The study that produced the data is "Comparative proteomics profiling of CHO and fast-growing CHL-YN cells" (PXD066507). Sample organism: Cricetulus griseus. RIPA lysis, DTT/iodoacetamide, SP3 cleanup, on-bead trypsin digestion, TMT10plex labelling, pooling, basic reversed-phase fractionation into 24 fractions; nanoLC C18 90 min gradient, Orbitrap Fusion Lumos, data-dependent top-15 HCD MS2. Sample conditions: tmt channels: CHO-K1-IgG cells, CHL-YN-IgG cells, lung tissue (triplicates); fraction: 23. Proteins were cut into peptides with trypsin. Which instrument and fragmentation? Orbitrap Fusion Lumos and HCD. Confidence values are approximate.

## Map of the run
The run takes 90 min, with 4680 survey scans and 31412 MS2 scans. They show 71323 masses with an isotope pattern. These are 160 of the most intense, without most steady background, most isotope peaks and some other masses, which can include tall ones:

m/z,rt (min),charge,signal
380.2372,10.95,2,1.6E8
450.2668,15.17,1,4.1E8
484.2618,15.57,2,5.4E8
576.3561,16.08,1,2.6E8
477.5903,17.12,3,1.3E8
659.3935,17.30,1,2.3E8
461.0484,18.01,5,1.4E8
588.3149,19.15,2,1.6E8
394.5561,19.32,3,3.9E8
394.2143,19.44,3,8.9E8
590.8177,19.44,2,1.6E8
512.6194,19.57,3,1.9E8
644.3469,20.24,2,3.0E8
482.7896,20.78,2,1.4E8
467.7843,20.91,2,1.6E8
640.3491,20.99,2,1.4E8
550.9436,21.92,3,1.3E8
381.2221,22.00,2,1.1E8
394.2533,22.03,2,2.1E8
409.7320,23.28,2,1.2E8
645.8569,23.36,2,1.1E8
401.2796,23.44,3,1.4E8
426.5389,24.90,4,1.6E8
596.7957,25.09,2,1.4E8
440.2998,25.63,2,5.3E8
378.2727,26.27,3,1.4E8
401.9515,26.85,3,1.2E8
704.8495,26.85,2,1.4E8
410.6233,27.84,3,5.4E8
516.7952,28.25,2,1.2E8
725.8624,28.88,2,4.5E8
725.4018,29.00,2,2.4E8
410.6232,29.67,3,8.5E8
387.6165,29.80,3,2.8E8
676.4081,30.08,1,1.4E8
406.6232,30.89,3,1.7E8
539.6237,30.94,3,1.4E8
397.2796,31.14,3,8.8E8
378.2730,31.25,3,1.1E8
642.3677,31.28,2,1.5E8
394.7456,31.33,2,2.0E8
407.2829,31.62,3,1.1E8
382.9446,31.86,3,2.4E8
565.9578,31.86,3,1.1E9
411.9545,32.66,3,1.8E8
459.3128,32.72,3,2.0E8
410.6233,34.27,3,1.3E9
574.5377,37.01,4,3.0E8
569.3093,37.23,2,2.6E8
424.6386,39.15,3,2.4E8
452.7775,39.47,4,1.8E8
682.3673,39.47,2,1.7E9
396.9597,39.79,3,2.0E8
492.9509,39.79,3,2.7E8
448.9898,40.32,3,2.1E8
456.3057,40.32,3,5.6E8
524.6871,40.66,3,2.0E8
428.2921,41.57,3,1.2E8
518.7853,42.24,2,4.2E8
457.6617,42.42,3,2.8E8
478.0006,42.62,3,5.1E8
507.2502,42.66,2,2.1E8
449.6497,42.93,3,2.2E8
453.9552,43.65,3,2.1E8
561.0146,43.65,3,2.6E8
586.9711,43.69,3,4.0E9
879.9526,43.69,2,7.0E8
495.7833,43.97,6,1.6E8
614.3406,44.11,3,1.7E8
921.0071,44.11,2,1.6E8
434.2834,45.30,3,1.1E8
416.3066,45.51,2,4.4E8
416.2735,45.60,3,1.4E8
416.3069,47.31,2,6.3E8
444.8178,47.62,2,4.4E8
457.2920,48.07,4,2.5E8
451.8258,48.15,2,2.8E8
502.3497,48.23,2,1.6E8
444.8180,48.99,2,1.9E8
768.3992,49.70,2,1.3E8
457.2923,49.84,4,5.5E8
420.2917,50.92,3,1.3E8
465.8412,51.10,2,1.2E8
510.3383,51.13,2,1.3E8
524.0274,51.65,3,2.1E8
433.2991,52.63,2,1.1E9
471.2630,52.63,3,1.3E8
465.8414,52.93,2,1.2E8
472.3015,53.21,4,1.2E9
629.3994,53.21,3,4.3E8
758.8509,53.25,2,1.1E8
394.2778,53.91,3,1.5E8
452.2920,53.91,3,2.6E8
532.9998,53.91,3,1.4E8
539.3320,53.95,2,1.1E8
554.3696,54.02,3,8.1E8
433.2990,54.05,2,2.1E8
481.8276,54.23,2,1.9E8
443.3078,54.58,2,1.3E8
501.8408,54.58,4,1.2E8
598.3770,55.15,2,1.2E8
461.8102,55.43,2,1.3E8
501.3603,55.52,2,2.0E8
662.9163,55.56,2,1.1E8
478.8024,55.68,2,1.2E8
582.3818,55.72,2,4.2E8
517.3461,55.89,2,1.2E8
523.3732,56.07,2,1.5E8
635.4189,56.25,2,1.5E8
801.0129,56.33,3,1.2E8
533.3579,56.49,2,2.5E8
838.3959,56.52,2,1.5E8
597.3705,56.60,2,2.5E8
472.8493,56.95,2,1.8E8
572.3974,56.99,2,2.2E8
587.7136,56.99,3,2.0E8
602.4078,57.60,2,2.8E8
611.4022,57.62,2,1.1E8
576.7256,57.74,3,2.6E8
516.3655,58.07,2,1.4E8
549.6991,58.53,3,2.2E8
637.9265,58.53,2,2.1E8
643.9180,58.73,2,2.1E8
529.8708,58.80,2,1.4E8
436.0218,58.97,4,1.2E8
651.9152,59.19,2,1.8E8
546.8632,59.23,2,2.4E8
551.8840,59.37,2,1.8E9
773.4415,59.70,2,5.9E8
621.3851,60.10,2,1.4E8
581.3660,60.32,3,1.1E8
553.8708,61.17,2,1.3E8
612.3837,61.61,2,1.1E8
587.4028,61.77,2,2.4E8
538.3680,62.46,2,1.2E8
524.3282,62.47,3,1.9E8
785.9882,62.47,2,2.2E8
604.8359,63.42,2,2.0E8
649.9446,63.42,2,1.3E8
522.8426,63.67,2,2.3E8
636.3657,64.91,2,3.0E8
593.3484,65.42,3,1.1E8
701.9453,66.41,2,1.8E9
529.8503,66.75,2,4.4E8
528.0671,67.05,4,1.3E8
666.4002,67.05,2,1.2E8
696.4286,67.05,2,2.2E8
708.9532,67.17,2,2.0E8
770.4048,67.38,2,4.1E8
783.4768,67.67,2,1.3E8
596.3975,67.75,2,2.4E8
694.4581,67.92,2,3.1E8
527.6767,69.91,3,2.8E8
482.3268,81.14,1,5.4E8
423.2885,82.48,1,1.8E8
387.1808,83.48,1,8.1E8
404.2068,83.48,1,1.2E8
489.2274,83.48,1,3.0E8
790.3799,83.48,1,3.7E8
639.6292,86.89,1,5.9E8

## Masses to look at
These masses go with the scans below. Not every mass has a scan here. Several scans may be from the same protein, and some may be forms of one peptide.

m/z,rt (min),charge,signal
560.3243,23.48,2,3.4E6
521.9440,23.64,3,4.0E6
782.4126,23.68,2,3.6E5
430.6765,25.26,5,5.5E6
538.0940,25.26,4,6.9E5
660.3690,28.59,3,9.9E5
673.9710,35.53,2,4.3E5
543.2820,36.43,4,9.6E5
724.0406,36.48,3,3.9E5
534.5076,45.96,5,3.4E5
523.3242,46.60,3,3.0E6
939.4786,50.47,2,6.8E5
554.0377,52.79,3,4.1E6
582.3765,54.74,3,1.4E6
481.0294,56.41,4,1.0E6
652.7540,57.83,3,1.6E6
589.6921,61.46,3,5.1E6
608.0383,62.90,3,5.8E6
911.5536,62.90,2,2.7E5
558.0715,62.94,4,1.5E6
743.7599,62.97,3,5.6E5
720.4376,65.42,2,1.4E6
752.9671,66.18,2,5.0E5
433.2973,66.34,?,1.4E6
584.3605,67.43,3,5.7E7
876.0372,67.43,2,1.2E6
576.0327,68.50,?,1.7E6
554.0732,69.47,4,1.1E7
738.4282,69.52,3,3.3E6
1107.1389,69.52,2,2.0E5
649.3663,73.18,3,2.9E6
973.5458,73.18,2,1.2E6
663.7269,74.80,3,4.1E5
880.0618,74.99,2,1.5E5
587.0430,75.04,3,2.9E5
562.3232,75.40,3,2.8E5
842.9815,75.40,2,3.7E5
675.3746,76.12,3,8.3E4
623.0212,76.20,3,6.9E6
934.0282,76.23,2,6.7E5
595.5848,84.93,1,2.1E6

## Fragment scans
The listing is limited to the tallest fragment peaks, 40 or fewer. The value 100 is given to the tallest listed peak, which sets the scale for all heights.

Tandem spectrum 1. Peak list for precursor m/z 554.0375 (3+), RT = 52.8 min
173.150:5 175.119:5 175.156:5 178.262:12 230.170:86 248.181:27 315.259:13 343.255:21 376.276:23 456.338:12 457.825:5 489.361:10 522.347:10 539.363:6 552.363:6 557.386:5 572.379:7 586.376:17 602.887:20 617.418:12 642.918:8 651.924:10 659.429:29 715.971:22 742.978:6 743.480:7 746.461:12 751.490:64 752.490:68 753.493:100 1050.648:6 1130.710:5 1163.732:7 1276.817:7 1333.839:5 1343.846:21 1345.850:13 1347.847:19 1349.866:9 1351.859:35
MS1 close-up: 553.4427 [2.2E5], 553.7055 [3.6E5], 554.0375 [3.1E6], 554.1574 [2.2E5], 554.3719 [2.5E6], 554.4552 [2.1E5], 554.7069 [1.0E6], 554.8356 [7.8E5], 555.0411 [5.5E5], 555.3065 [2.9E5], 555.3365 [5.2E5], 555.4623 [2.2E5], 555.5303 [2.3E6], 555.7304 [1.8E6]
Possible identities:
* [TMT6plex]-LLTK[TMT6plex]EQLK[TMT6plex] (very high)
Protein: Serpin H1 (A0A8C2N2D8)
Explained peaks:
y1 376.276
y2 489.361
y3 617.418
y4 746.461
y5++ 552.363
y6++ 602.887
y7++ 659.429
b1 343.255
b2 456.338
b3 557.386
b4++ 457.825
b5++ 522.347
b6++ 586.376
b7++ 642.918
a1 315.259
tag ion 230.170

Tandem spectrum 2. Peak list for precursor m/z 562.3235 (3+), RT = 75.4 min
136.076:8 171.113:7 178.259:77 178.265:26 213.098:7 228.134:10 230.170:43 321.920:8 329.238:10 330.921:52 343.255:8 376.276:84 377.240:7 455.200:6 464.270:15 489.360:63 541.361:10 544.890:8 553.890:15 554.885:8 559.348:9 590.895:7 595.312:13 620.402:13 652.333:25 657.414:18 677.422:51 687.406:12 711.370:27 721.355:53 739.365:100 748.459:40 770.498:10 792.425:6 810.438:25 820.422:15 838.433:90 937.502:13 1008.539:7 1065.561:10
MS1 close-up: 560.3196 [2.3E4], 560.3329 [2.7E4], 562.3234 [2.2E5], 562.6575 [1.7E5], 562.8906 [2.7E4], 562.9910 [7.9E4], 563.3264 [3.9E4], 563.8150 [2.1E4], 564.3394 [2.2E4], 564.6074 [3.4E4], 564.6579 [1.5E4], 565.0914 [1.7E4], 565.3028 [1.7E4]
Possible identities:
* [TMT6plex]-FSMGSVVAGMLK[TMT6plex] (very high)
Protein: Complex I assembly factor ACAD9, mitochondrial (Acad9, A0A061IML4)
Explained peaks:
y1 376.276
y2 489.360
y3 620.402
y4 677.422
y5 748.459
b1 377.240
b2 464.270
b3 595.312
b4 652.333
b5 739.365
b6 838.433
b7 937.502
b8 1008.539
b9 1065.561
b5-H2O 721.355
b6-H2O 820.422
a5 711.370
a6 810.438
int. VA 171.113
int. VAG 228.134
tag ion 230.170

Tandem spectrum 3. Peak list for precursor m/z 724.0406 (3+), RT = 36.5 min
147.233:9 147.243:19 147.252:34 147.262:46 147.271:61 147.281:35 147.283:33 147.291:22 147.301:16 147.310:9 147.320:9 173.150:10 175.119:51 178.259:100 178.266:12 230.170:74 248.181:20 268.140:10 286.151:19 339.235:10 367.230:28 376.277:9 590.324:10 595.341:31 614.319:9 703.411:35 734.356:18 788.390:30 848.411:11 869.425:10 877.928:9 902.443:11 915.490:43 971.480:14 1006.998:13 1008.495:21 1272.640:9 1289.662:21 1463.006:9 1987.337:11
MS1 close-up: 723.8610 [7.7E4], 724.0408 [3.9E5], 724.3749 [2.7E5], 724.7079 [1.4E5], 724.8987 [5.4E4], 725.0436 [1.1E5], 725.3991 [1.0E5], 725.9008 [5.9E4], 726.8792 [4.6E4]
Possible identities:
* [TMT6plex]-HLDSSSNERPDISSIQR (high)
Protein: Cytosolic purine 5'-nucleotidase (Nt5c2, A0A8C2MT17)
Explained peaks:
y1 175.119
y5 590.324
y6 703.411
y8 915.490
y14++ 788.390
y16++ 902.443
b1 367.230
b3 595.341
b11++ 734.356
b14++ 877.928
y2-NH3 286.151
b14-NH3++ 869.425
a1 339.235
tag ion 230.170

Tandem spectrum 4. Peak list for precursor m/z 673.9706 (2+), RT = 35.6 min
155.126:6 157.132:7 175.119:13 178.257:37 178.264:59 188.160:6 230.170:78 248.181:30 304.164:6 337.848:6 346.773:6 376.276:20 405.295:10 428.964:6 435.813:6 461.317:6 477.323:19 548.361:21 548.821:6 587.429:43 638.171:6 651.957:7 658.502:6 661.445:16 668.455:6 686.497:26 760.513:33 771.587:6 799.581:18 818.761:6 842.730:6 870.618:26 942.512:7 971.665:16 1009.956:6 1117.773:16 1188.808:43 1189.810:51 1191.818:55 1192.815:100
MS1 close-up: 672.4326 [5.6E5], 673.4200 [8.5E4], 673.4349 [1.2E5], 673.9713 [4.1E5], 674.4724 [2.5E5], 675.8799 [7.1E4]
Possible identities: none found

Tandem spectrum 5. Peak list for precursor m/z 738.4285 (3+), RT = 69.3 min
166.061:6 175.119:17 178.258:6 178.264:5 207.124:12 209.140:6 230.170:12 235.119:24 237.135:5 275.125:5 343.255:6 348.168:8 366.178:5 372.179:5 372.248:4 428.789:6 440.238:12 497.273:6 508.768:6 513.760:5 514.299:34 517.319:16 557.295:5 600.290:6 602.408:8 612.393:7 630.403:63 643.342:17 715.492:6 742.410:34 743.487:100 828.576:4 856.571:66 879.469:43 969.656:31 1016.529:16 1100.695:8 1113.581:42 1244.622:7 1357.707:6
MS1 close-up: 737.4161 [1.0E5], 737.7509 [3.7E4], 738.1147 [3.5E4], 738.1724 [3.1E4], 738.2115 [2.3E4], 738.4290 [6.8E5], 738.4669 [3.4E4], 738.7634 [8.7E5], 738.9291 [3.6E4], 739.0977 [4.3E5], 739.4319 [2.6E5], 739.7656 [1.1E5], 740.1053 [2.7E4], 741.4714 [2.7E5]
Possible identities:
* [TMT6plex]-LSSLIILMPHHVEPLER (very high)
Protein: Serpin H1 (A0A8C2N2D8)
Explained peaks:
y1 175.119
y4 514.299
y5 643.342
y6 742.410
y7 879.469
y7++ 440.238
y8 1016.529
y8++ 508.768
y9 1113.581
y9++ 557.295
y10 1244.622
y11 1357.707
b1 343.255
b3 517.319
b4 630.403
b5 743.487
b6 856.571
b7 969.656
b8 1100.695
y4-NH3 497.273
b4-H2O 612.393
a4 602.408
a5 715.492
a6 828.576
int. PH-CO 207.124
int. HV-CO 209.140
int. PH 235.119
int. HV 237.135
int. HH 275.125
int. HVE-H2O 348.168
int. HVE 366.178
int. PHH 372.179
int. PHHVE 600.290
tag ion 230.170

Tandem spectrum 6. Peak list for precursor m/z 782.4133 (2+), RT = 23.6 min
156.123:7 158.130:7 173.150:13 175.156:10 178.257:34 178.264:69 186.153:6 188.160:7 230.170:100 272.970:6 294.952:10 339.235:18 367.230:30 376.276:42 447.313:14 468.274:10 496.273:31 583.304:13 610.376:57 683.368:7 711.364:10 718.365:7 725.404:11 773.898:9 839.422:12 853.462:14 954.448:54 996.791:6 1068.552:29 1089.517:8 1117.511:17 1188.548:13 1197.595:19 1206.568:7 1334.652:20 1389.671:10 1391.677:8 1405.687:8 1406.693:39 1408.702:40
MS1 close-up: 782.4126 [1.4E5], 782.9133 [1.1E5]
Possible identities:
* [TMT6plex]-HESQQDYAK[TMT6plex] (very high)
Protein: Src substrate cortactin (Cttn, G3HQ69)
Explained peaks:
y1 376.276
y2 447.313
y3 610.376
y4 725.404
y5 853.462
y7 1068.552
y8 1197.595
b1 367.230
b2 496.273
b3 583.304
b4 711.364
b5 839.422
b6 954.448
b7 1117.511
b8 1188.548
a1 339.235
a2 468.274
a4 683.368
a7 1089.517
prec-NH3++ 773.898
tag ion 230.170

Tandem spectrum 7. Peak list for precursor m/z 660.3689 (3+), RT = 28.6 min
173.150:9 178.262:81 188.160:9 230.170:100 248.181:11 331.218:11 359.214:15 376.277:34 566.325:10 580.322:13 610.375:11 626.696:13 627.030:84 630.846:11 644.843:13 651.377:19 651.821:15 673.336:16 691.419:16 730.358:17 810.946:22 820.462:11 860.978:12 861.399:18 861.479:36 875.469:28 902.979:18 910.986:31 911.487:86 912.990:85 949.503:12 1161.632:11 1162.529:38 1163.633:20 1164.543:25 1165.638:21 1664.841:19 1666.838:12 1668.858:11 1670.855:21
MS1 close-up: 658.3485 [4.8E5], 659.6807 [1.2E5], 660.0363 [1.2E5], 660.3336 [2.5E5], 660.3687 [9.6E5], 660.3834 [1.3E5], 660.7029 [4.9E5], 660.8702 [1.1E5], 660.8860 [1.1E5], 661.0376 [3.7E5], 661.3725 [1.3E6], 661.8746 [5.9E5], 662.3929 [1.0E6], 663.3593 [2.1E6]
Possible identities:
* [TMT6plex]-EGQEK[TMT6plex]EESK[Succinyl]K[TMT6plex] (high)
Protein: 26S proteasome non-ATPase regulatory subunit 7 (Psmd7, G3I018)
Explained peaks:
y1 376.277
y3 691.419
y4 820.462
y5 949.503
y9++ 810.946
b1 359.214
b4 673.336
b6++ 580.322
b7++ 644.843
a1 331.218
tag ion 230.170

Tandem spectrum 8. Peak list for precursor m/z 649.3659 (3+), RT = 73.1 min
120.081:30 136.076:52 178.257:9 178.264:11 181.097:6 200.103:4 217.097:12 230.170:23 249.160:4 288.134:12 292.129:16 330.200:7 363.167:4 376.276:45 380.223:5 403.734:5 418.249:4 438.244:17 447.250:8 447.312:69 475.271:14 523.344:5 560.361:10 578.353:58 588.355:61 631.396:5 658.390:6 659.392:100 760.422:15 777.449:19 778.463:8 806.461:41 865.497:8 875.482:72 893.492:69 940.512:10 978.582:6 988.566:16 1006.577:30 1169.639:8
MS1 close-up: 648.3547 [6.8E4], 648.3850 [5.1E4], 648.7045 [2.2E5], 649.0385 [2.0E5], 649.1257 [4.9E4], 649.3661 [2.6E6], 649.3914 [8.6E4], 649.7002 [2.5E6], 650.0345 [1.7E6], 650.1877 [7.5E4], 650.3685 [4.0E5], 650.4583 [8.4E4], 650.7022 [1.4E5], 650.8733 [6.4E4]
Possible identities:
* [TMT6plex]-STGLAFSLYQAMAK[TMT6plex] (very high)
Protein: Serpin H1 (A0A8C2N2D8)
Explained peaks:
y1 376.276
y2 447.312
y3 578.353
y5 777.449
y6 940.512
b2 418.249
b3 475.271
b4 588.355
b5 659.392
b6 806.461
b7 893.492
b8 1006.577
b9 1169.639
y5-NH3 760.422
b7-H2O 875.482
b8-H2O 988.566
a4 560.361
a5 631.396
a6 778.463
a7 865.497
a8 978.582
int. QA 200.103
int. YQ 292.129
int. YQA 363.167
immonium F 120.081
immonium Y 136.076
tag ion 230.170

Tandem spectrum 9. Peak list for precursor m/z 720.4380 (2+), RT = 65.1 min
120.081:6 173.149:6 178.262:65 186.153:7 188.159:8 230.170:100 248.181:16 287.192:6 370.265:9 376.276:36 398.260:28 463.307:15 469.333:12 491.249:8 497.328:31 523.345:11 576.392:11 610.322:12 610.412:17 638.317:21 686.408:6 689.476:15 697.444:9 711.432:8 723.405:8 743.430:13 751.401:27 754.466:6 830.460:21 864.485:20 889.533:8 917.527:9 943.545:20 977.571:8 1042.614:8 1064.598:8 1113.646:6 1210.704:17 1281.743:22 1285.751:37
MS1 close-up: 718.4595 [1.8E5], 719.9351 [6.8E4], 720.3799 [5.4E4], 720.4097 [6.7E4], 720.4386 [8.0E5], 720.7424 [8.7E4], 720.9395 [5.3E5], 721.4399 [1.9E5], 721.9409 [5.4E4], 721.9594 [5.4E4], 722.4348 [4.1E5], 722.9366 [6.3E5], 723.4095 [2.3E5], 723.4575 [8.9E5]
Possible identities:
* [TMT6plex]-TC[Carbamidomethyl]FIILSK[TMT6plex] (high)
Protein: Exportin-T (Xpot, G3H9J8)
Explained peaks:
y1 376.276
y2 463.307
y3 576.392
y4 689.476
b2 491.249
b3 638.317
b4 751.401
b5 864.485
b6 977.571
b7 1064.598
a3 610.322
a4 723.405
prec-H2O++ 711.432
immonium F 120.081
tag ion 230.170
Likely also present: [TMT6plex]-PAVLSGYFK[TMT6plex] (2+, m/z 720.44): b2 398.260, b3 497.328, y2 523.345, b4 610.412, y3 686.408, b5 697.444, y4 743.430, b6 754.466, y5 830.460, b7 917.527, y6 943.545, y7 1042.614, y8 1113.646

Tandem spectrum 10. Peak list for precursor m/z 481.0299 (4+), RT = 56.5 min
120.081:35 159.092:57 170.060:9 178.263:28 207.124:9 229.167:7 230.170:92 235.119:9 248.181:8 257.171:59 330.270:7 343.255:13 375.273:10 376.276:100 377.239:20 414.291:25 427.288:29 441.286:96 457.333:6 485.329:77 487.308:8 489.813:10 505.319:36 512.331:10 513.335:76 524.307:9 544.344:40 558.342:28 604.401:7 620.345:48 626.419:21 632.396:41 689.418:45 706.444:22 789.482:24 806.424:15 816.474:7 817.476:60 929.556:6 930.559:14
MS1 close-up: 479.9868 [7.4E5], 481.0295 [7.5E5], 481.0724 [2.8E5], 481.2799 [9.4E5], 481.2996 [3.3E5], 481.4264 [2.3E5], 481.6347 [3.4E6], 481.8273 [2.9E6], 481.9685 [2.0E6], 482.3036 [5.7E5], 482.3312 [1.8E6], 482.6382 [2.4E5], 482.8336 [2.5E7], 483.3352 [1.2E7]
Possible identities:
* [TMT6plex]-FFK[TMT6plex]PHWDEK[TMT6plex] (very high)
Protein: Serpin H1 (A0A8C2N2D8)
Explained peaks:
y1 376.276
y2 505.319
y3 620.345
y4 806.424
b1 377.239
b2 524.307
b3++ 441.286
b4++ 489.813
b5++ 558.342
y2-H2O 487.308
immonium F 120.081
immonium W 159.092
tag ion 230.170

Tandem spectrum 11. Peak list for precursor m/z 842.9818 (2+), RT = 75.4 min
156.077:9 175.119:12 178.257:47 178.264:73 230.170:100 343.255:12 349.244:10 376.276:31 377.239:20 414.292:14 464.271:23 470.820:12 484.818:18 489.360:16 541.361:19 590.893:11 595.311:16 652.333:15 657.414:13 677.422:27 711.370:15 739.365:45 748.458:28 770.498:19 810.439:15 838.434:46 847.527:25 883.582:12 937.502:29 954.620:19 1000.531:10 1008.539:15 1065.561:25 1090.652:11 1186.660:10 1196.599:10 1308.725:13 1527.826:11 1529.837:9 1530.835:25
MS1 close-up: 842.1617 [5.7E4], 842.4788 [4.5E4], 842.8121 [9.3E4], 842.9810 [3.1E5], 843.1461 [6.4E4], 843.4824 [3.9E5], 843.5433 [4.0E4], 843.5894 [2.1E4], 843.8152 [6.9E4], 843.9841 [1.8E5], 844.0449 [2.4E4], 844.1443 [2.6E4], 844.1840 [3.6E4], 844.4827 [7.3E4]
Same neutral mass as scan 2, in a different charge state and at about the same time. The peaks in common include that scan's b6, b7, b8, b9, y1, y2, y4 and y5.
Possible identities:
* [TMT6plex]-FSMGSVVAGMLK[TMT6plex] (very high)
Protein: Complex I assembly factor ACAD9, mitochondrial (Acad9, A0A061IML4)
Explained peaks:
y1 376.276
y2 489.360
y4 677.422
y5 748.458
y6 847.527
y9 1090.652
y11 1308.725
b1 377.239
b2 464.271
b3 595.311
b4 652.333
b5 739.365
b6 838.434
b7 937.502
b8 1008.539
b9 1065.561
b10 1196.599
a1 349.244
a5 711.370
a6 810.439
tag ion 230.170

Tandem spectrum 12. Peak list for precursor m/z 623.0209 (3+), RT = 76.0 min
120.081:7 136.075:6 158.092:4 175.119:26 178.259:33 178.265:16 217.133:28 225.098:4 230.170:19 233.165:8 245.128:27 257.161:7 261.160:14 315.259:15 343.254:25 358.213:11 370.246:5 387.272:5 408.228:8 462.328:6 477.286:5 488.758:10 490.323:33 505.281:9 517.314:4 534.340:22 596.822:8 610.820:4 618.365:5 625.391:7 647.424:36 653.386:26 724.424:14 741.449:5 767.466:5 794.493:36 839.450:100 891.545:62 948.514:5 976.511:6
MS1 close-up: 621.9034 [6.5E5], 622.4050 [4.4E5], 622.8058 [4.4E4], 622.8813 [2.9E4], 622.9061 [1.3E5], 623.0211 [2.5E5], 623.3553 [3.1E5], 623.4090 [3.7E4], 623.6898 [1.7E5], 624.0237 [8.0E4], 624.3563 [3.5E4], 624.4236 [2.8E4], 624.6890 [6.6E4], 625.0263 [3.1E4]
Possible identities:
* [TMT6plex]-LFYADHPFIFLVR (very high)
Protein: Serpin H1 (A0A8C2N2D8)
Explained peaks:
y1 175.119
y3 387.272
y4 534.340
y5 647.424
y6 794.493
y7 891.545
b1 343.254
b2 490.323
b3 653.386
b4 724.424
b5 839.450
b6 976.511
b6++ 488.758
b8++ 610.820
y1-NH3 158.092
y2-NH3 257.161
y3-NH3 370.246
y4-NH3 517.314
a1 315.259
a2 462.328
a3 625.391
a6 948.514
int. PF-CO 217.133
int. FI-CO 233.165
int. PF 245.128
int. FI 261.160
int. PFI 358.213
int. FIF 408.228
int. PFIF 505.281
int. PFIFL 618.365
immonium F 120.081
immonium Y 136.075
tag ion 230.170

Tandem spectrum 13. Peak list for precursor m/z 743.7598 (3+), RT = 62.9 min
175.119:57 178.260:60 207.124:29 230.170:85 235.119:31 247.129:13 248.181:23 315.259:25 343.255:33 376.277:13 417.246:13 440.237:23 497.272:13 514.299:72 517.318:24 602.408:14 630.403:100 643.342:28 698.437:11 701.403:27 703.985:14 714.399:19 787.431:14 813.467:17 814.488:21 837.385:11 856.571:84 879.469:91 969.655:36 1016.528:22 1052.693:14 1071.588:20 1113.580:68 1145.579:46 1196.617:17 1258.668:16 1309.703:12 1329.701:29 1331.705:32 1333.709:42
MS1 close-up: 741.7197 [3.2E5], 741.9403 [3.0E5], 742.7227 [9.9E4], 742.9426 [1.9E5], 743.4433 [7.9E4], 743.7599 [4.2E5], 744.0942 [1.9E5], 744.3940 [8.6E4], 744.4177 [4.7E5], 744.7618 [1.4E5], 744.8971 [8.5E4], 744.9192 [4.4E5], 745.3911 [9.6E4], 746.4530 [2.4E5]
Relative to scan 5, the neutral mass is about 15.99 Da heavier. The peaks in common include scan 5's b7, y1, y4, y5, y7, y7++, y8 and y9.
Possible identities:
* [TMT6plex]-LSSLIILM[Oxidation]PHHVEPLER (very high)
Protein: Serpin H1 (A0A8C2N2D8)
Explained peaks:
y1 175.119
y3 417.246
y4 514.299
y5 643.342
y7 879.469
y7++ 440.237
y8 1016.528
y9 1113.580
b1 343.255
b3 517.318
b4 630.403
b6 856.571
b7 969.655
y4-NH3 497.272
y10-CH4SO 1196.617
y11-CH4SO 1309.703
b8-CH4SO 1052.693
a1 315.259
a4 602.408
int. PH-CO 207.124
int. PH 235.119
tag ion 230.170
Likely also present: [TMT6plex]-ITQEIQELER (2+, m/z 744.42): b4 701.403, y6 787.431, b5 814.488, b7 1071.588, y9 1145.579

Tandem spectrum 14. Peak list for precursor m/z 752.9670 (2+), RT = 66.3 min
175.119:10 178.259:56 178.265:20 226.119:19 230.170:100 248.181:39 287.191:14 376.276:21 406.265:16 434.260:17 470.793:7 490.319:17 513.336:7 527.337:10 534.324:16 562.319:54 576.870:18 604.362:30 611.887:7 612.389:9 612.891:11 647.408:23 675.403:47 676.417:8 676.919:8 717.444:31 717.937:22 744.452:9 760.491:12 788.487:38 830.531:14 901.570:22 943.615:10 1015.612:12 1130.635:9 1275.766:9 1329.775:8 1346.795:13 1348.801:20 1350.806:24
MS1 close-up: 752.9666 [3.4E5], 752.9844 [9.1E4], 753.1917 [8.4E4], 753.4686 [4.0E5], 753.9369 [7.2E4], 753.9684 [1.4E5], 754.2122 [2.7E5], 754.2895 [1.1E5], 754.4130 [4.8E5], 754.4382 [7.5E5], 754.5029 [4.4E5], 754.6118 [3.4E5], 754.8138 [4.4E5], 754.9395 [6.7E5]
Possible identities:
* [TMT6plex]-GFQLLLNNK[TMT6plex] (very high)
Protein: Regulator of microtubule dynamics protein 3 (Rmdn3, A0A8C2MC83)
Explained peaks:
y1 376.276
y2 490.319
y3 604.362
y4 717.444
y5 830.531
y6 943.615
b1 287.191
b2 434.260
b3 562.319
b4 675.403
b5 788.487
b6 901.570
b7 1015.612
a2 406.265
a3 534.324
a4 647.408
a5 760.491
prec-NH3++ 744.452
tag ion 230.170

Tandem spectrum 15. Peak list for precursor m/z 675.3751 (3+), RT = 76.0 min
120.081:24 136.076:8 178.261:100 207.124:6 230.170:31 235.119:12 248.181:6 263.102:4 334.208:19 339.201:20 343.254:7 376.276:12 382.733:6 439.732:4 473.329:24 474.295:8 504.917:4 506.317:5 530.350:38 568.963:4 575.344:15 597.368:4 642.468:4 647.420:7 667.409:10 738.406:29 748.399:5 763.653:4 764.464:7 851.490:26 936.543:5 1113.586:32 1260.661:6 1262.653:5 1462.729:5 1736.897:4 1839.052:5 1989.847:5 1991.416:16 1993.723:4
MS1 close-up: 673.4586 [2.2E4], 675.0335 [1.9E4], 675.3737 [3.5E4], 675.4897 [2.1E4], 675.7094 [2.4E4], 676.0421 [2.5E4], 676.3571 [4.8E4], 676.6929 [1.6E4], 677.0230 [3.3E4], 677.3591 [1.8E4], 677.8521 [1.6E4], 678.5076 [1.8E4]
Possible identities:
* [TMT6plex]-IMTYLFDFPHGPK[TMT6plex] (very high)
Protein: Cytosolic purine 5'-nucleotidase (Nt5c2, A0A8C2MT17)
Explained peaks:
y1 376.276
y2 473.329
y3 530.350
y4 667.409
y4++ 334.208
y5 764.464
y5++ 382.733
b1 343.254
b2 474.295
b3 575.344
b4 738.406
b5 851.490
b7 1113.586
b8 1260.661
int. PH-CO 207.124
int. PH 235.119
int. FD 263.102
immonium F 120.081
immonium Y 136.076
tag ion 230.170

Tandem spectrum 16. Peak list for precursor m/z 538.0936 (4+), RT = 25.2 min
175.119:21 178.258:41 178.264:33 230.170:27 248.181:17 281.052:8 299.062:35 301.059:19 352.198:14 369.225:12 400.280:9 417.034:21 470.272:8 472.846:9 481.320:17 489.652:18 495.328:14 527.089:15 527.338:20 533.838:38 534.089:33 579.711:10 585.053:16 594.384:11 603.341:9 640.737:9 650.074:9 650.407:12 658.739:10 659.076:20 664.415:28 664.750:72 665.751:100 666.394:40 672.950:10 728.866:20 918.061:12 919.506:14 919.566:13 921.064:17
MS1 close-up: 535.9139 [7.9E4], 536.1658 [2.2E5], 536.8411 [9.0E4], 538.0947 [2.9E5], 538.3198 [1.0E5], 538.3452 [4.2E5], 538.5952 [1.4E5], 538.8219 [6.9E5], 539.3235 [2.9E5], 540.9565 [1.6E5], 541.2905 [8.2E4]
Possible identities:
* [TMT6plex]-K[TMT6plex]K[TMT6plex]PNATRPVTPPR (high)
Protein: Serine/threonine-protein phosphatase (Ppp1cc, A0A8C2M5N0)
Explained peaks:
y1 175.119
y3 369.225
y4 470.272
y6 666.394
y11++ 603.341
b2++ 472.846
b7+++ 495.328
b10+++ 594.384
y3-NH3 352.198
prec-NH3++++ 533.838
tag ion 230.170
prec-NH3++++ isotope 534.089

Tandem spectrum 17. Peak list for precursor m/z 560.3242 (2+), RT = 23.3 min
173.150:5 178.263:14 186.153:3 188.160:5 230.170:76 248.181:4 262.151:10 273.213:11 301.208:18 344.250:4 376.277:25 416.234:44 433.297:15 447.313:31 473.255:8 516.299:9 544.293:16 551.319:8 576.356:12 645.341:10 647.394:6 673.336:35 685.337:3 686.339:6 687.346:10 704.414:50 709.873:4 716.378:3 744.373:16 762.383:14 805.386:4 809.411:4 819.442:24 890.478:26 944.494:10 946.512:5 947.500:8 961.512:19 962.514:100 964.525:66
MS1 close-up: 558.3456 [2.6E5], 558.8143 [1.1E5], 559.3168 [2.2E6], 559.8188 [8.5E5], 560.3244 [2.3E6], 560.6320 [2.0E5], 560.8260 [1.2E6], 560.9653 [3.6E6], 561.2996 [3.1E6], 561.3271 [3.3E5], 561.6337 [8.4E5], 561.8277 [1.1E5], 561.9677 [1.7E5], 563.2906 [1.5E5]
Possible identities:
* [TMT6plex]-ADGAEAK[TMT6plex] (high)
* [TMT6plex]-AAAEDGK[TMT6plex] (very low)
More than one sequence is compatible with the scan.
Explained peaks (first sequence):
y1 376.277
y2 447.313
y3 576.356
y4 647.394
y5 704.414
y6 819.442
b1 301.208
b2 416.234
b3 473.255
b4 544.293
b5 673.336
b6 744.373
a1 273.213
a4 516.299
a5 645.341
a6 716.378
prec-H2O++ 551.319
tag ion 230.170

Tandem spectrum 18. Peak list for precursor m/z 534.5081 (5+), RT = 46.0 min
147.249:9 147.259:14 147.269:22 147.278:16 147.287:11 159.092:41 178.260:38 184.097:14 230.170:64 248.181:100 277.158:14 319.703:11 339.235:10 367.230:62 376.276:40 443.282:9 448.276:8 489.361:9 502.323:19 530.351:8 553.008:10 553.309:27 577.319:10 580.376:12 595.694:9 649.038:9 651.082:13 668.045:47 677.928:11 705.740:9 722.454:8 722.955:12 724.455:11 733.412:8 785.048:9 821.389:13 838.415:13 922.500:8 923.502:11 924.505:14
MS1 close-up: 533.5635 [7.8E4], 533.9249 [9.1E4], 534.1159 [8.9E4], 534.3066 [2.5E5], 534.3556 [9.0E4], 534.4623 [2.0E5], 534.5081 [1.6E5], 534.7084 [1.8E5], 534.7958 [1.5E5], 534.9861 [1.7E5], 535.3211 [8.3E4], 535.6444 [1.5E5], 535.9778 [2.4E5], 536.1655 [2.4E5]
Possible identities: no peptide assigned

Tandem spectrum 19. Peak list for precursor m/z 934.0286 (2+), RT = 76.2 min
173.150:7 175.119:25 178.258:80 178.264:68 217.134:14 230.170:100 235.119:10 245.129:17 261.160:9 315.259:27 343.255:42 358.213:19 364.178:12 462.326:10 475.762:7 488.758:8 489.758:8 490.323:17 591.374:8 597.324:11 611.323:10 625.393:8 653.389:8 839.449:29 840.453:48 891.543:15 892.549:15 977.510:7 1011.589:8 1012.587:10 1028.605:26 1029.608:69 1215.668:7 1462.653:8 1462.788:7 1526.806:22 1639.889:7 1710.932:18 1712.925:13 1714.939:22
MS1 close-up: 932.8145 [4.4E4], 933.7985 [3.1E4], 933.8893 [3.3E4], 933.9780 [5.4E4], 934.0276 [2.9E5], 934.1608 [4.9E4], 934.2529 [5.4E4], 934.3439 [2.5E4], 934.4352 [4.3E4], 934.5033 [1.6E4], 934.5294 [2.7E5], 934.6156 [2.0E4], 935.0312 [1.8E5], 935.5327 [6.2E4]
Same neutral mass as scan 12, in a different charge state and at about the same time. Shared peaks include that scan's b1, b2, b3, b5, b6++, y1 and y7.
Possible identities:
* [TMT6plex]-LFYADHPFIFLVR (very high)
Protein: Serpin H1 (A0A8C2N2D8)
Explained peaks:
y1 175.119
y7 891.543
y8 1028.605
b1 343.255
b2 490.323
b3 653.389
b5 839.449
b6++ 488.758
a1 315.259
a2 462.326
a3 625.393
int. PFI 358.213
tag ion 230.170
y7 isotope 892.549

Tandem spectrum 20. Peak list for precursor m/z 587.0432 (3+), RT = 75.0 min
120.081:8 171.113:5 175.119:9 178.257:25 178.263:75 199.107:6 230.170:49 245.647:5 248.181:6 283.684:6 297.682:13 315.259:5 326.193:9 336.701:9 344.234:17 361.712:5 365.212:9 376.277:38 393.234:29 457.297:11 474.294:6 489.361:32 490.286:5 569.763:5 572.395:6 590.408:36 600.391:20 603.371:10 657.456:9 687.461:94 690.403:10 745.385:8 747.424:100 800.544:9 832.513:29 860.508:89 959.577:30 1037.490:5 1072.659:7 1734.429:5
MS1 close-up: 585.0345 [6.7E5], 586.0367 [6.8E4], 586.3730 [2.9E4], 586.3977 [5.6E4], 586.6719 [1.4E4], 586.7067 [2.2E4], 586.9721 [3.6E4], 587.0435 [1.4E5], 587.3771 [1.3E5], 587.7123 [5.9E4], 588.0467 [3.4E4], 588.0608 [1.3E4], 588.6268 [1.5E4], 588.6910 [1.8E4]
Possible identities:
* [TMT6plex]-YPLSGLVLPTLK[TMT6plex] (very high)
Protein: Alkylglycerone-phosphate synthase (Agps, A0A8C2LHC6)
Explained peaks:
y1 376.277
y2 489.361
y3 590.408
y4 687.461
y4++ 344.234
y5 800.544
b1 393.234
b2 490.286
b3 603.371
b4 690.403
b5 747.424
b6 860.508
b7 959.577
b8 1072.659
y3-H2O 572.395
a6 832.513
int. GL 171.113
int. PT 199.107
tag ion 230.170

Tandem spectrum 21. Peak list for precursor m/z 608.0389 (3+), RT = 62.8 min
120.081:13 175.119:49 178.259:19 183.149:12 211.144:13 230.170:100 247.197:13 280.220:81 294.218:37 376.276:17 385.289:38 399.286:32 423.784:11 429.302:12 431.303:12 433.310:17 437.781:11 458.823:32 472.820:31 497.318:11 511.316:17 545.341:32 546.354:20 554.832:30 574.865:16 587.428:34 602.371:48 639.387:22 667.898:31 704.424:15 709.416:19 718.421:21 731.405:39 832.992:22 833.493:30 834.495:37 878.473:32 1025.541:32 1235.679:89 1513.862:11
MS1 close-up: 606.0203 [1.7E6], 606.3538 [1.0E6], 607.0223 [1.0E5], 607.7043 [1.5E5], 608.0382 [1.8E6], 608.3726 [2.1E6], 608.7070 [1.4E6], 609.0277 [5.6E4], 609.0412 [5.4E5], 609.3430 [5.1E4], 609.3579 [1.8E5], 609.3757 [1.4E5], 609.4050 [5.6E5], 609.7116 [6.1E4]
Possible identities:
* [TMT6plex]-K[TMT6plex]PLFFGEGTVLR (very high)
Protein: Cytosolic purine 5'-nucleotidase (Nt5c2, A0A8C2MT17)
Explained peaks:
y1 175.119
y5 545.341
y7 731.405
y8 878.473
y9 1025.541
y11 1235.679
b1 587.428
b1++ 294.218
b3++ 399.286
b4++ 472.820
b5++ 546.354
b6++ 574.865
b7++ 639.387
b8++ 667.898
b9++ 718.421
b9-H2O++ 709.416
int. PL-CO 183.149
int. PL 211.144
immonium F 120.081
tag ion 230.170

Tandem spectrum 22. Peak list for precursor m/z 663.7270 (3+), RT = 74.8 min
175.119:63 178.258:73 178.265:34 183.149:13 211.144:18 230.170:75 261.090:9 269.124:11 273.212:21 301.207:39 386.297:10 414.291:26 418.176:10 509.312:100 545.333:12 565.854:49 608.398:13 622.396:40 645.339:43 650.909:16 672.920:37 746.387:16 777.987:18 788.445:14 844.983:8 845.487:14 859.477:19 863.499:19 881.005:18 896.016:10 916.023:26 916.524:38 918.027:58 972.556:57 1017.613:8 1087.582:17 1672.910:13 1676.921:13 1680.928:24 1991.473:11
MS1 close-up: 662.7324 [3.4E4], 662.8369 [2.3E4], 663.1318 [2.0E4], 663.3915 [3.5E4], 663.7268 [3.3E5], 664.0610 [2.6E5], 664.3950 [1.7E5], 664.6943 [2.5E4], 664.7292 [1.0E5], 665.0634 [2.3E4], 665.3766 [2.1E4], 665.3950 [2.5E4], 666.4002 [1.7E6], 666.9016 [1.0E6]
Possible identities:
* [TMT6plex]-ALMK[TMT6plex]DLLTPLMER (very high)
Protein: Exportin-T (Xpot, G3H9J8)
Explained peaks:
y1 175.119
y5 645.339
y6 746.387
y7 859.477
y8 972.556
y9 1087.582
y11++ 788.445
y12++ 844.983
b1 301.207
b2 414.291
b3 545.333
b5 1017.613
b5++ 509.312
b6++ 565.854
b7++ 622.396
b8++ 672.920
b10++ 777.987
y3-NH3 418.176
a1 273.212
a2 386.297
int. PL-CO 183.149
int. PL 211.144
int. ME 261.090
tag ion 230.170
y12++ isotope 845.487

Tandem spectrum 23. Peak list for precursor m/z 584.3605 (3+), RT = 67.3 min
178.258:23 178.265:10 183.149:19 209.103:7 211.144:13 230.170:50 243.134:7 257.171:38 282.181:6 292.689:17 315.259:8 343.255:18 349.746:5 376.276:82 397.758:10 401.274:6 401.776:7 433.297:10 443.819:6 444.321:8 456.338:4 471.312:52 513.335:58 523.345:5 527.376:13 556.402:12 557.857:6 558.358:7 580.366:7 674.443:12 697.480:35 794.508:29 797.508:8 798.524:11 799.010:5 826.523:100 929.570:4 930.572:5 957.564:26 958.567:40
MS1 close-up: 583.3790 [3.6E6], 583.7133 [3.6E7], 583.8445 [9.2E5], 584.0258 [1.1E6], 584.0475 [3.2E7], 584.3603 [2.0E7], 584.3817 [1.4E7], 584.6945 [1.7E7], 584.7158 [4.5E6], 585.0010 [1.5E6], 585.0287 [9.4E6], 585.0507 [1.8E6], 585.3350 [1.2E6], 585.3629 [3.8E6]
Possible identities:
* [TMT6plex]-LQILEMPLAHK[TMT6plex] (very high)
Protein: Serpin H1 (A0A8C2N2D8)
Explained peaks:
y1 376.276
y2 513.335
y2++ 257.171
y3++ 292.689
y5 794.508
y5++ 397.758
b1 343.255
b2 471.312
b4 697.480
b5 826.523
b6 957.564
a1 315.259
a3 556.402
a5 798.524
a6 929.570
int. PL-CO 183.149
int. AH 209.103
int. PL 211.144
int. LE 243.134
int. PLA 282.181
tag ion 230.170
a6 isotope 930.572

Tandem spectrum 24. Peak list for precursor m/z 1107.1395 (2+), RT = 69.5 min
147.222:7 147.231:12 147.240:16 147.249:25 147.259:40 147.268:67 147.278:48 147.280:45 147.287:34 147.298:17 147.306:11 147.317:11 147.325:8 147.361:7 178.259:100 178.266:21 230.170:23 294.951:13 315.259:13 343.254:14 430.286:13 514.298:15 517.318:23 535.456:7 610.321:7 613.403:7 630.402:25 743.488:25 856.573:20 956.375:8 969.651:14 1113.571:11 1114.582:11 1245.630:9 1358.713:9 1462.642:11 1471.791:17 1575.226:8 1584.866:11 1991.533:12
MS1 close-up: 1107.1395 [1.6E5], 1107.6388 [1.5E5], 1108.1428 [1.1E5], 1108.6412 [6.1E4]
Same neutral mass as scan 5, in a different charge state and at about the same time. The peaks in common include scan 5's b1, b3, b4, b5, b6, b7, y4 and y9.
Possible identities:
* [TMT6plex]-LSSLIILMPHHVEPLER (very high)
Protein: Serpin H1 (A0A8C2N2D8)
Explained peaks:
y4 514.298
y9 1113.571
b1 343.254
b2 430.286
b3 517.318
b4 630.402
b5 743.488
b6 856.573
b7 969.651
a1 315.259
tag ion 230.170
y9 isotope 1114.582

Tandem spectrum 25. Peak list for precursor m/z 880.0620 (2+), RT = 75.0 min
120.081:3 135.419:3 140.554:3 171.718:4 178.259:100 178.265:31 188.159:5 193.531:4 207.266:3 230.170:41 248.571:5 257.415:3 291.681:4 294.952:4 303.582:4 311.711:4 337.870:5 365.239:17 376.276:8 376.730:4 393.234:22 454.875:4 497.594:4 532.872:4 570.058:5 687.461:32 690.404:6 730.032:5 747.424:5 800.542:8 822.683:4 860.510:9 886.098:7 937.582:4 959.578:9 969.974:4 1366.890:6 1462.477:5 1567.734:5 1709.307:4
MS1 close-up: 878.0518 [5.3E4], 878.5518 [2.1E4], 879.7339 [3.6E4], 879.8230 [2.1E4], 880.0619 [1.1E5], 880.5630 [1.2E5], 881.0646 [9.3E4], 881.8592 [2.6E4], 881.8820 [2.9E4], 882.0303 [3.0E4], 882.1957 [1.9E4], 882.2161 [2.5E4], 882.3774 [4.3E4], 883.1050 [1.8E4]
The same neutral mass as scan 20, in a different charge state and at about the same time. Recurring here: scan 20's b1, b4, b5, b6, b7, y1, y4 and y5.
Possible identities:
* [TMT6plex]-YPLSGLVLPTLK[TMT6plex] (very high)
Protein: Alkylglycerone-phosphate synthase (Agps, A0A8C2LHC6)
Explained peaks:
y1 376.276
y4 687.461
y5 800.542
y11 1366.890
b1 393.234
b4 690.404
b5 747.424
b6 860.510
b7 959.578
a1 365.239
tag ion 230.170

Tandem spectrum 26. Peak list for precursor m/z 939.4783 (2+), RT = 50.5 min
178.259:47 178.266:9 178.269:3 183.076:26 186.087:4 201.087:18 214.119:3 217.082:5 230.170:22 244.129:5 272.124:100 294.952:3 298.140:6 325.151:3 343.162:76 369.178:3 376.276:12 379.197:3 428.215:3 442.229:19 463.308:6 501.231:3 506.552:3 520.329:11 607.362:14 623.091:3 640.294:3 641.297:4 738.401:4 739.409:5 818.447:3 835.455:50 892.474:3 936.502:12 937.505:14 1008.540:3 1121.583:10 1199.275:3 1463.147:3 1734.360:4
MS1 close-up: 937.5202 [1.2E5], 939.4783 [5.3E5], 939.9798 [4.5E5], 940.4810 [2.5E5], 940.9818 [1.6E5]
Possible identities:
* [Acetyl]-SAAAVDTVNATPMSGSK[TMT6plex] (very high)
Protein: Pre-mRNA-splicing factor SLU7 (Slu7, A0A8C2MD05)
Explained peaks:
y1 376.276
y2 463.308
y3 520.329
y4 607.362
y5 738.401
y6 835.455
y7 936.502
y9 1121.583
b2 201.087
b3 272.124
b4 343.162
b5 442.229
b2-H2O 183.076
b4-H2O 325.151
b7-H2O 640.294
a3 244.129
int. NA 186.087
int. VN 214.119
int. DT 217.082
tag ion 230.170
y7 isotope 937.505

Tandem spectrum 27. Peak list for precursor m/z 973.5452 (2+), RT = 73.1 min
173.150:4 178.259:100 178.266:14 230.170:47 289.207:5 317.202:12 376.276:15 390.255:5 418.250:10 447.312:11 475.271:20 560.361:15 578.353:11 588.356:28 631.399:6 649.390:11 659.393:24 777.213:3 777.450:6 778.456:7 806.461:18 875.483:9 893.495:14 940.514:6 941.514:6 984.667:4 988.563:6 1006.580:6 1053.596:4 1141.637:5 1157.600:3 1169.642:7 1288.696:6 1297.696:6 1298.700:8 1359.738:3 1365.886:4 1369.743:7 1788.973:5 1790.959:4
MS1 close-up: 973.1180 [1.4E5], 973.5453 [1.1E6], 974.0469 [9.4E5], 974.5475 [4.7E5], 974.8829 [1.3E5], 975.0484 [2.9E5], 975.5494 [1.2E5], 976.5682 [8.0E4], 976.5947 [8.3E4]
The same neutral mass as scan 8, in a different charge state and at about the same time. The peaks in common include scan 8's b7, b8, b9, y1, y2, y3, y5 and y6.
Possible identities:
* [TMT6plex]-STGLAFSLYQAMAK[TMT6plex] (very high)
Protein: Serpin H1 (A0A8C2N2D8)
Explained peaks:
y1 376.276
y2 447.312
y3 578.353
y4 649.390
y5 777.450
y6 940.514
y7 1053.596
b1 317.202
b2 418.250
b3 475.271
b4 588.356
b5 659.393
b6 806.461
b7 893.495
b8 1006.580
b9 1169.642
b10 1297.696
b7-H2O 875.483
b8-H2O 988.563
a1 289.207
a2 390.255
a4 560.361
a5 631.399
tag ion 230.170
y6 isotope 941.514
b10 isotope 1298.700

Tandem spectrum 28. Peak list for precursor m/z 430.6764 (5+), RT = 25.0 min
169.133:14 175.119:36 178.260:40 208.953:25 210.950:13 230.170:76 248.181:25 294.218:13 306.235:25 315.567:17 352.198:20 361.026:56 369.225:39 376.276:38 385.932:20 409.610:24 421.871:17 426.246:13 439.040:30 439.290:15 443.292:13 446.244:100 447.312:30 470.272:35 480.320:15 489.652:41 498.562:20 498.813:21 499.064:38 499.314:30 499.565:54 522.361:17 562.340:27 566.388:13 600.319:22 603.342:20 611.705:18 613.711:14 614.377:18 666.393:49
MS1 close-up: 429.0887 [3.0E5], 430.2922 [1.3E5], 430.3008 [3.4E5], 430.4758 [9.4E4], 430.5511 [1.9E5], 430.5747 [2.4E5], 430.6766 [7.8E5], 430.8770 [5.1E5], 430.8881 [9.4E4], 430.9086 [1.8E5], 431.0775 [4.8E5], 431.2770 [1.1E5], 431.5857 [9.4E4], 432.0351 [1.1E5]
Same neutral mass as scan 16, at another charge and at about the same time. The peaks in common include scan 16's y1, y3, y4, y6 and y11++.
Possible identities:
* [TMT6plex]-K[TMT6plex]K[TMT6plex]PNATRPVTPPR (very high)
Protein: Serine/threonine-protein phosphatase (Ppp1cc, A0A8C2M5N0)
Explained peaks:
y1 175.119
y3 369.225
y4 470.272
y6 666.393
y11++ 603.342
b1++ 294.218
b2+++ 315.567
b4+++ 385.932
b5+++ 409.610
b6+++ 443.292
y3-NH3 352.198
int. ATRP 426.246
tag ion 230.170

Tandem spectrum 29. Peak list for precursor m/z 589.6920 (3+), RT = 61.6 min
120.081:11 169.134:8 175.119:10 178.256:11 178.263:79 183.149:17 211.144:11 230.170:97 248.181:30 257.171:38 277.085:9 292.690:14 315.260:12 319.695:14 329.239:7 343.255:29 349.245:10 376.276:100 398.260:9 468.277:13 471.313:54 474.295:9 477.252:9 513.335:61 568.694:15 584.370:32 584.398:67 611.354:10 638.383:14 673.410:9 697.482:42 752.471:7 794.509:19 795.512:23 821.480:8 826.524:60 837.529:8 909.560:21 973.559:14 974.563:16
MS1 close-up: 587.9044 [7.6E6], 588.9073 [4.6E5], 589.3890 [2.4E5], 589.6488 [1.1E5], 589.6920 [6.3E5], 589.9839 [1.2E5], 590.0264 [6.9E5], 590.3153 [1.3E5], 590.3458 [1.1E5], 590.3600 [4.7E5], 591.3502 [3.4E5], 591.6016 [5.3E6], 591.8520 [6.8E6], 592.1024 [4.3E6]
Against scan 23, this peptide measures about 15.99 Da heavier. The peaks in common include scan 23's b2, b4, b5, y1, y2, y2++, y3++ and y5. Shifted by that mass: that scan's b6 to 973.559.
Possible identities:
* [TMT6plex]-LQILEM[Oxidation]PLAHK[TMT6plex] (very high)
Protein: Serpin H1 (A0A8C2N2D8)
Explained peaks:
y1 376.276
y2 513.335
y2++ 257.171
y3 584.370
y3++ 292.690
y5 794.509
b1 343.255
b2 471.313
b3 584.398
b4 697.482
b5 826.524
b6 973.559
b6-CH4SO 909.560
a1 315.260
int. PL-CO 183.149
int. PL 211.144
int. EM[Oxidation] 277.085
tag ion 230.170
b6 isotope 974.563

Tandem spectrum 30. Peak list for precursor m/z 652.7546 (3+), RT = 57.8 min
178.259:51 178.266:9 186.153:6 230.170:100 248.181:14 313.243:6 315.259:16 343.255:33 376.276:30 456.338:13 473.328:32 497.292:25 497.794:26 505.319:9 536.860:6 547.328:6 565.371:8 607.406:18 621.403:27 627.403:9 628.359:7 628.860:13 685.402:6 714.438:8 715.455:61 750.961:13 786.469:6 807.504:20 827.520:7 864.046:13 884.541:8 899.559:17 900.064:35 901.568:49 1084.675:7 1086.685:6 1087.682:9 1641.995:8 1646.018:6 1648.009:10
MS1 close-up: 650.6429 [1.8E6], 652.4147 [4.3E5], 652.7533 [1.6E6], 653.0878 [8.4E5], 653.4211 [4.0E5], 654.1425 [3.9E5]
Possible identities:
* [TMT6plex]-LIGNSLGK[TMT6plex]PLEK[TMT6plex] (very high)
Protein: Rab3 GTPase-activating protein catalytic subunit (Rab3gap1, A0A8C2QMQ4)
Explained peaks:
y1 376.276
y2 505.319
y4 715.455
y5++ 536.860
y6++ 565.371
y10++ 750.961
y11++ 807.504
b1 343.255
b2 456.338
b4 627.403
b5 714.438
b6 827.520
b7 884.541
b8++ 621.403
a1 315.259
tag ion 230.170

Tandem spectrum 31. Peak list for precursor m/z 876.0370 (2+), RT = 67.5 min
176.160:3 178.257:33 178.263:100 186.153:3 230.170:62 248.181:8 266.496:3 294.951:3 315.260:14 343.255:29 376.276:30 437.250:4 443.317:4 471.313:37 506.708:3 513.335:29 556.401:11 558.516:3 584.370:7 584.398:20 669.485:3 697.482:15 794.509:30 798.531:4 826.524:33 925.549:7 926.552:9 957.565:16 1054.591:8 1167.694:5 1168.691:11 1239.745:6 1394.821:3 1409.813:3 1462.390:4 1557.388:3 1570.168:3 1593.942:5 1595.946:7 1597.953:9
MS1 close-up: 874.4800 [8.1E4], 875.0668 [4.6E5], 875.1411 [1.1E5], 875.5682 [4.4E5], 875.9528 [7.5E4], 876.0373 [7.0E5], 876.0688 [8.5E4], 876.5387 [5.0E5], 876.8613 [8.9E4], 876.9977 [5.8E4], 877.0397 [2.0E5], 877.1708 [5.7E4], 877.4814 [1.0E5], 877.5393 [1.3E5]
Same neutral mass as scan 23, at another charge and at about the same time. The peaks in common include that scan's b1, b2, b4, b5, b6, y1, y2 and y5.
Possible identities:
* [TMT6plex]-LQILEMPLAHK[TMT6plex] (very high)
Protein: Serpin H1 (A0A8C2N2D8)
Explained peaks:
y1 376.276
y2 513.335
y3 584.370
y5 794.509
y6 925.549
y7 1054.591
b1 343.255
b2 471.313
b3 584.398
b4 697.482
b5 826.524
b6 957.565
b8 1167.694
a1 315.260
a2 443.317
a3 556.401
a4 669.485
a5 798.531
tag ion 230.170

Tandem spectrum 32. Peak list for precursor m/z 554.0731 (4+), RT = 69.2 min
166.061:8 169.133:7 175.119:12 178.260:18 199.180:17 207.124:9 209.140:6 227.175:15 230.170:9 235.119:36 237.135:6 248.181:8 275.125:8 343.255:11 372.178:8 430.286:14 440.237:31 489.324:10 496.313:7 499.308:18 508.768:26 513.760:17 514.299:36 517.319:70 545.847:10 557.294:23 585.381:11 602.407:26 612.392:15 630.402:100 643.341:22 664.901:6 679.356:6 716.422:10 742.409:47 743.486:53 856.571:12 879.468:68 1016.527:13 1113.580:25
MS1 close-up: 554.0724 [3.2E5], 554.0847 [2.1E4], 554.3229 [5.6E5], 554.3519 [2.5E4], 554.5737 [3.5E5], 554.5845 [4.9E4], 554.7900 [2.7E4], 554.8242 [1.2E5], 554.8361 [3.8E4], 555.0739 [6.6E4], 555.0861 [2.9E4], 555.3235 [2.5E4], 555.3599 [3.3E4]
Same neutral mass as scan 5, at another charge and at about the same time. Shared peaks include scan 5's y5, y6, y7, y7++, y8, y8++, y9 and y9++.
Possible identities:
* [TMT6plex]-LSSLIILMPHHVEPLER (very high)
Protein: Serpin H1 (A0A8C2N2D8)
Explained peaks:
y1 175.119
y4 514.299
y5 643.341
y6 742.409
y7 879.468
y7++ 440.237
y8 1016.527
y8++ 508.768
y9 1113.580
y9++ 557.294
y11++ 679.356
b1 343.255
b2 430.286
b3 517.319
b4 630.402
b5 743.486
b6 856.571
b3-H2O 499.308
b4-H2O 612.392
a3 489.324
a4 602.407
int. LI-CO 199.180
int. PH-CO 207.124
int. HV-CO 209.140
int. LI 227.175
int. PH 235.119
int. HV 237.135
int. HH 275.125
int. PHH 372.178
tag ion 230.170

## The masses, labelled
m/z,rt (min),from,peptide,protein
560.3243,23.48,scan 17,[TMT6plex]-ADGAEAK[TMT6plex],-
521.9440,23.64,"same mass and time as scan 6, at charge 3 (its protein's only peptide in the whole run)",[TMT6plex]-HESQQDYAK[TMT6plex],Cttn (rests on one peptide)
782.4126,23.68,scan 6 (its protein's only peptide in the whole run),[TMT6plex]-HESQQDYAK[TMT6plex],Cttn (rests on one peptide)
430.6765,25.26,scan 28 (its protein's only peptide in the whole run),[TMT6plex]-K[TMT6plex]K[TMT6plex]PNATRPVTPPR,Ppp1cc (rests on one peptide)
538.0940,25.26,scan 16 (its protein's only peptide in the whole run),[TMT6plex]-K[TMT6plex]K[TMT6plex]PNATRPVTPPR,Ppp1cc (rests on one peptide)
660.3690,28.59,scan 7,[TMT6plex]-EGQEK[TMT6plex]EESK[Succinyl]K[TMT6plex],Psmd7
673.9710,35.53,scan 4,unlabelled,-
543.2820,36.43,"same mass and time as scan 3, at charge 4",[TMT6plex]-HLDSSSNERPDISSIQR,Nt5c2
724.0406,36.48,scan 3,[TMT6plex]-HLDSSSNERPDISSIQR,Nt5c2
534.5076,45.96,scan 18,unlabelled,-
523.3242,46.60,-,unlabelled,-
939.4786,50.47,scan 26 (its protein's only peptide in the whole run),[Acetyl]-SAAAVDTVNATPMSGSK[TMT6plex],Slu7 (rests on one peptide)
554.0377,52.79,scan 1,[TMT6plex]-LLTK[TMT6plex]EQLK[TMT6plex],Serpin H1 (A0A8C2N2D8)
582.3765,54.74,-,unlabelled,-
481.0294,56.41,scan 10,[TMT6plex]-FFK[TMT6plex]PHWDEK[TMT6plex],Serpin H1 (A0A8C2N2D8)
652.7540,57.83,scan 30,[TMT6plex]-LIGNSLGK[TMT6plex]PLEK[TMT6plex],Rab3gap1
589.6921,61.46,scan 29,[TMT6plex]-LQILEM[Oxidation]PLAHK[TMT6plex],Serpin H1 (A0A8C2N2D8)
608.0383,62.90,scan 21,[TMT6plex]-K[TMT6plex]PLFFGEGTVLR,Nt5c2
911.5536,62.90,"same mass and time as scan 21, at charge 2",[TMT6plex]-K[TMT6plex]PLFFGEGTVLR,Nt5c2
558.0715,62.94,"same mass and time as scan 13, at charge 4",[TMT6plex]-LSSLIILM[Oxidation]PHHVEPLER,Serpin H1 (A0A8C2N2D8)
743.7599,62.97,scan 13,[TMT6plex]-LSSLIILM[Oxidation]PHHVEPLER,Serpin H1 (A0A8C2N2D8)
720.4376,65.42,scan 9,[TMT6plex]-TC[Carbamidomethyl]FIILSK[TMT6plex],Xpot
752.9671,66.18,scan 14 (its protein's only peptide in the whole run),[TMT6plex]-GFQLLLNNK[TMT6plex],Rmdn3 (rests on one peptide)
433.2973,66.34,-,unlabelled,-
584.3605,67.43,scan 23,[TMT6plex]-LQILEMPLAHK[TMT6plex],Serpin H1 (A0A8C2N2D8)
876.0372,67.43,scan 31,[TMT6plex]-LQILEMPLAHK[TMT6plex],Serpin H1 (A0A8C2N2D8)
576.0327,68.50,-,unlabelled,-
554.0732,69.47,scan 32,[TMT6plex]-LSSLIILMPHHVEPLER,Serpin H1 (A0A8C2N2D8)
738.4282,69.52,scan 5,[TMT6plex]-LSSLIILMPHHVEPLER,Serpin H1 (A0A8C2N2D8)
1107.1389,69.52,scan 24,[TMT6plex]-LSSLIILMPHHVEPLER,Serpin H1 (A0A8C2N2D8)
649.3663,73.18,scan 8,[TMT6plex]-STGLAFSLYQAMAK[TMT6plex],Serpin H1 (A0A8C2N2D8)
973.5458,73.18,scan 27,[TMT6plex]-STGLAFSLYQAMAK[TMT6plex],Serpin H1 (A0A8C2N2D8)
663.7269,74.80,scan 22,[TMT6plex]-ALMK[TMT6plex]DLLTPLMER,Xpot
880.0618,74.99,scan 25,[TMT6plex]-YPLSGLVLPTLK[TMT6plex],Agps
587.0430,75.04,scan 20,[TMT6plex]-YPLSGLVLPTLK[TMT6plex],Agps
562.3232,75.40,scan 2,[TMT6plex]-FSMGSVVAGMLK[TMT6plex],Acad9
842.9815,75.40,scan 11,[TMT6plex]-FSMGSVVAGMLK[TMT6plex],Acad9
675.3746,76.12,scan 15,[TMT6plex]-IMTYLFDFPHGPK[TMT6plex],Nt5c2
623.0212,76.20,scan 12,[TMT6plex]-LFYADHPFIFLVR,Serpin H1 (A0A8C2N2D8)
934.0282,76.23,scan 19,[TMT6plex]-LFYADHPFIFLVR,Serpin H1 (A0A8C2N2D8)
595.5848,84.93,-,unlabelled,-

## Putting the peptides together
- Scans 1, 5, 8, 10, 12, 13, 19, 23, 24, 27, 29, 31 and 32: 6 peptides of Serpin H1 (A0A8C2N2D8). These scans cover residues 46-59, 204-212, 252-279, 283-290 and 380-392 of its 417 residues.
- Scans 3, 15 and 21: 3 peptides of Cytosolic purine 5'-nucleotidase (Nt5c2, A0A8C2MT17). These scans cover residues 284-296, 317-328 and 426-442 of its 581 residues.
- Scans 9 and 22: 2 peptides of Exportin-T (Xpot, G3H9J8). These scans cover residues 615-627 and 844-851 of its 962 residues.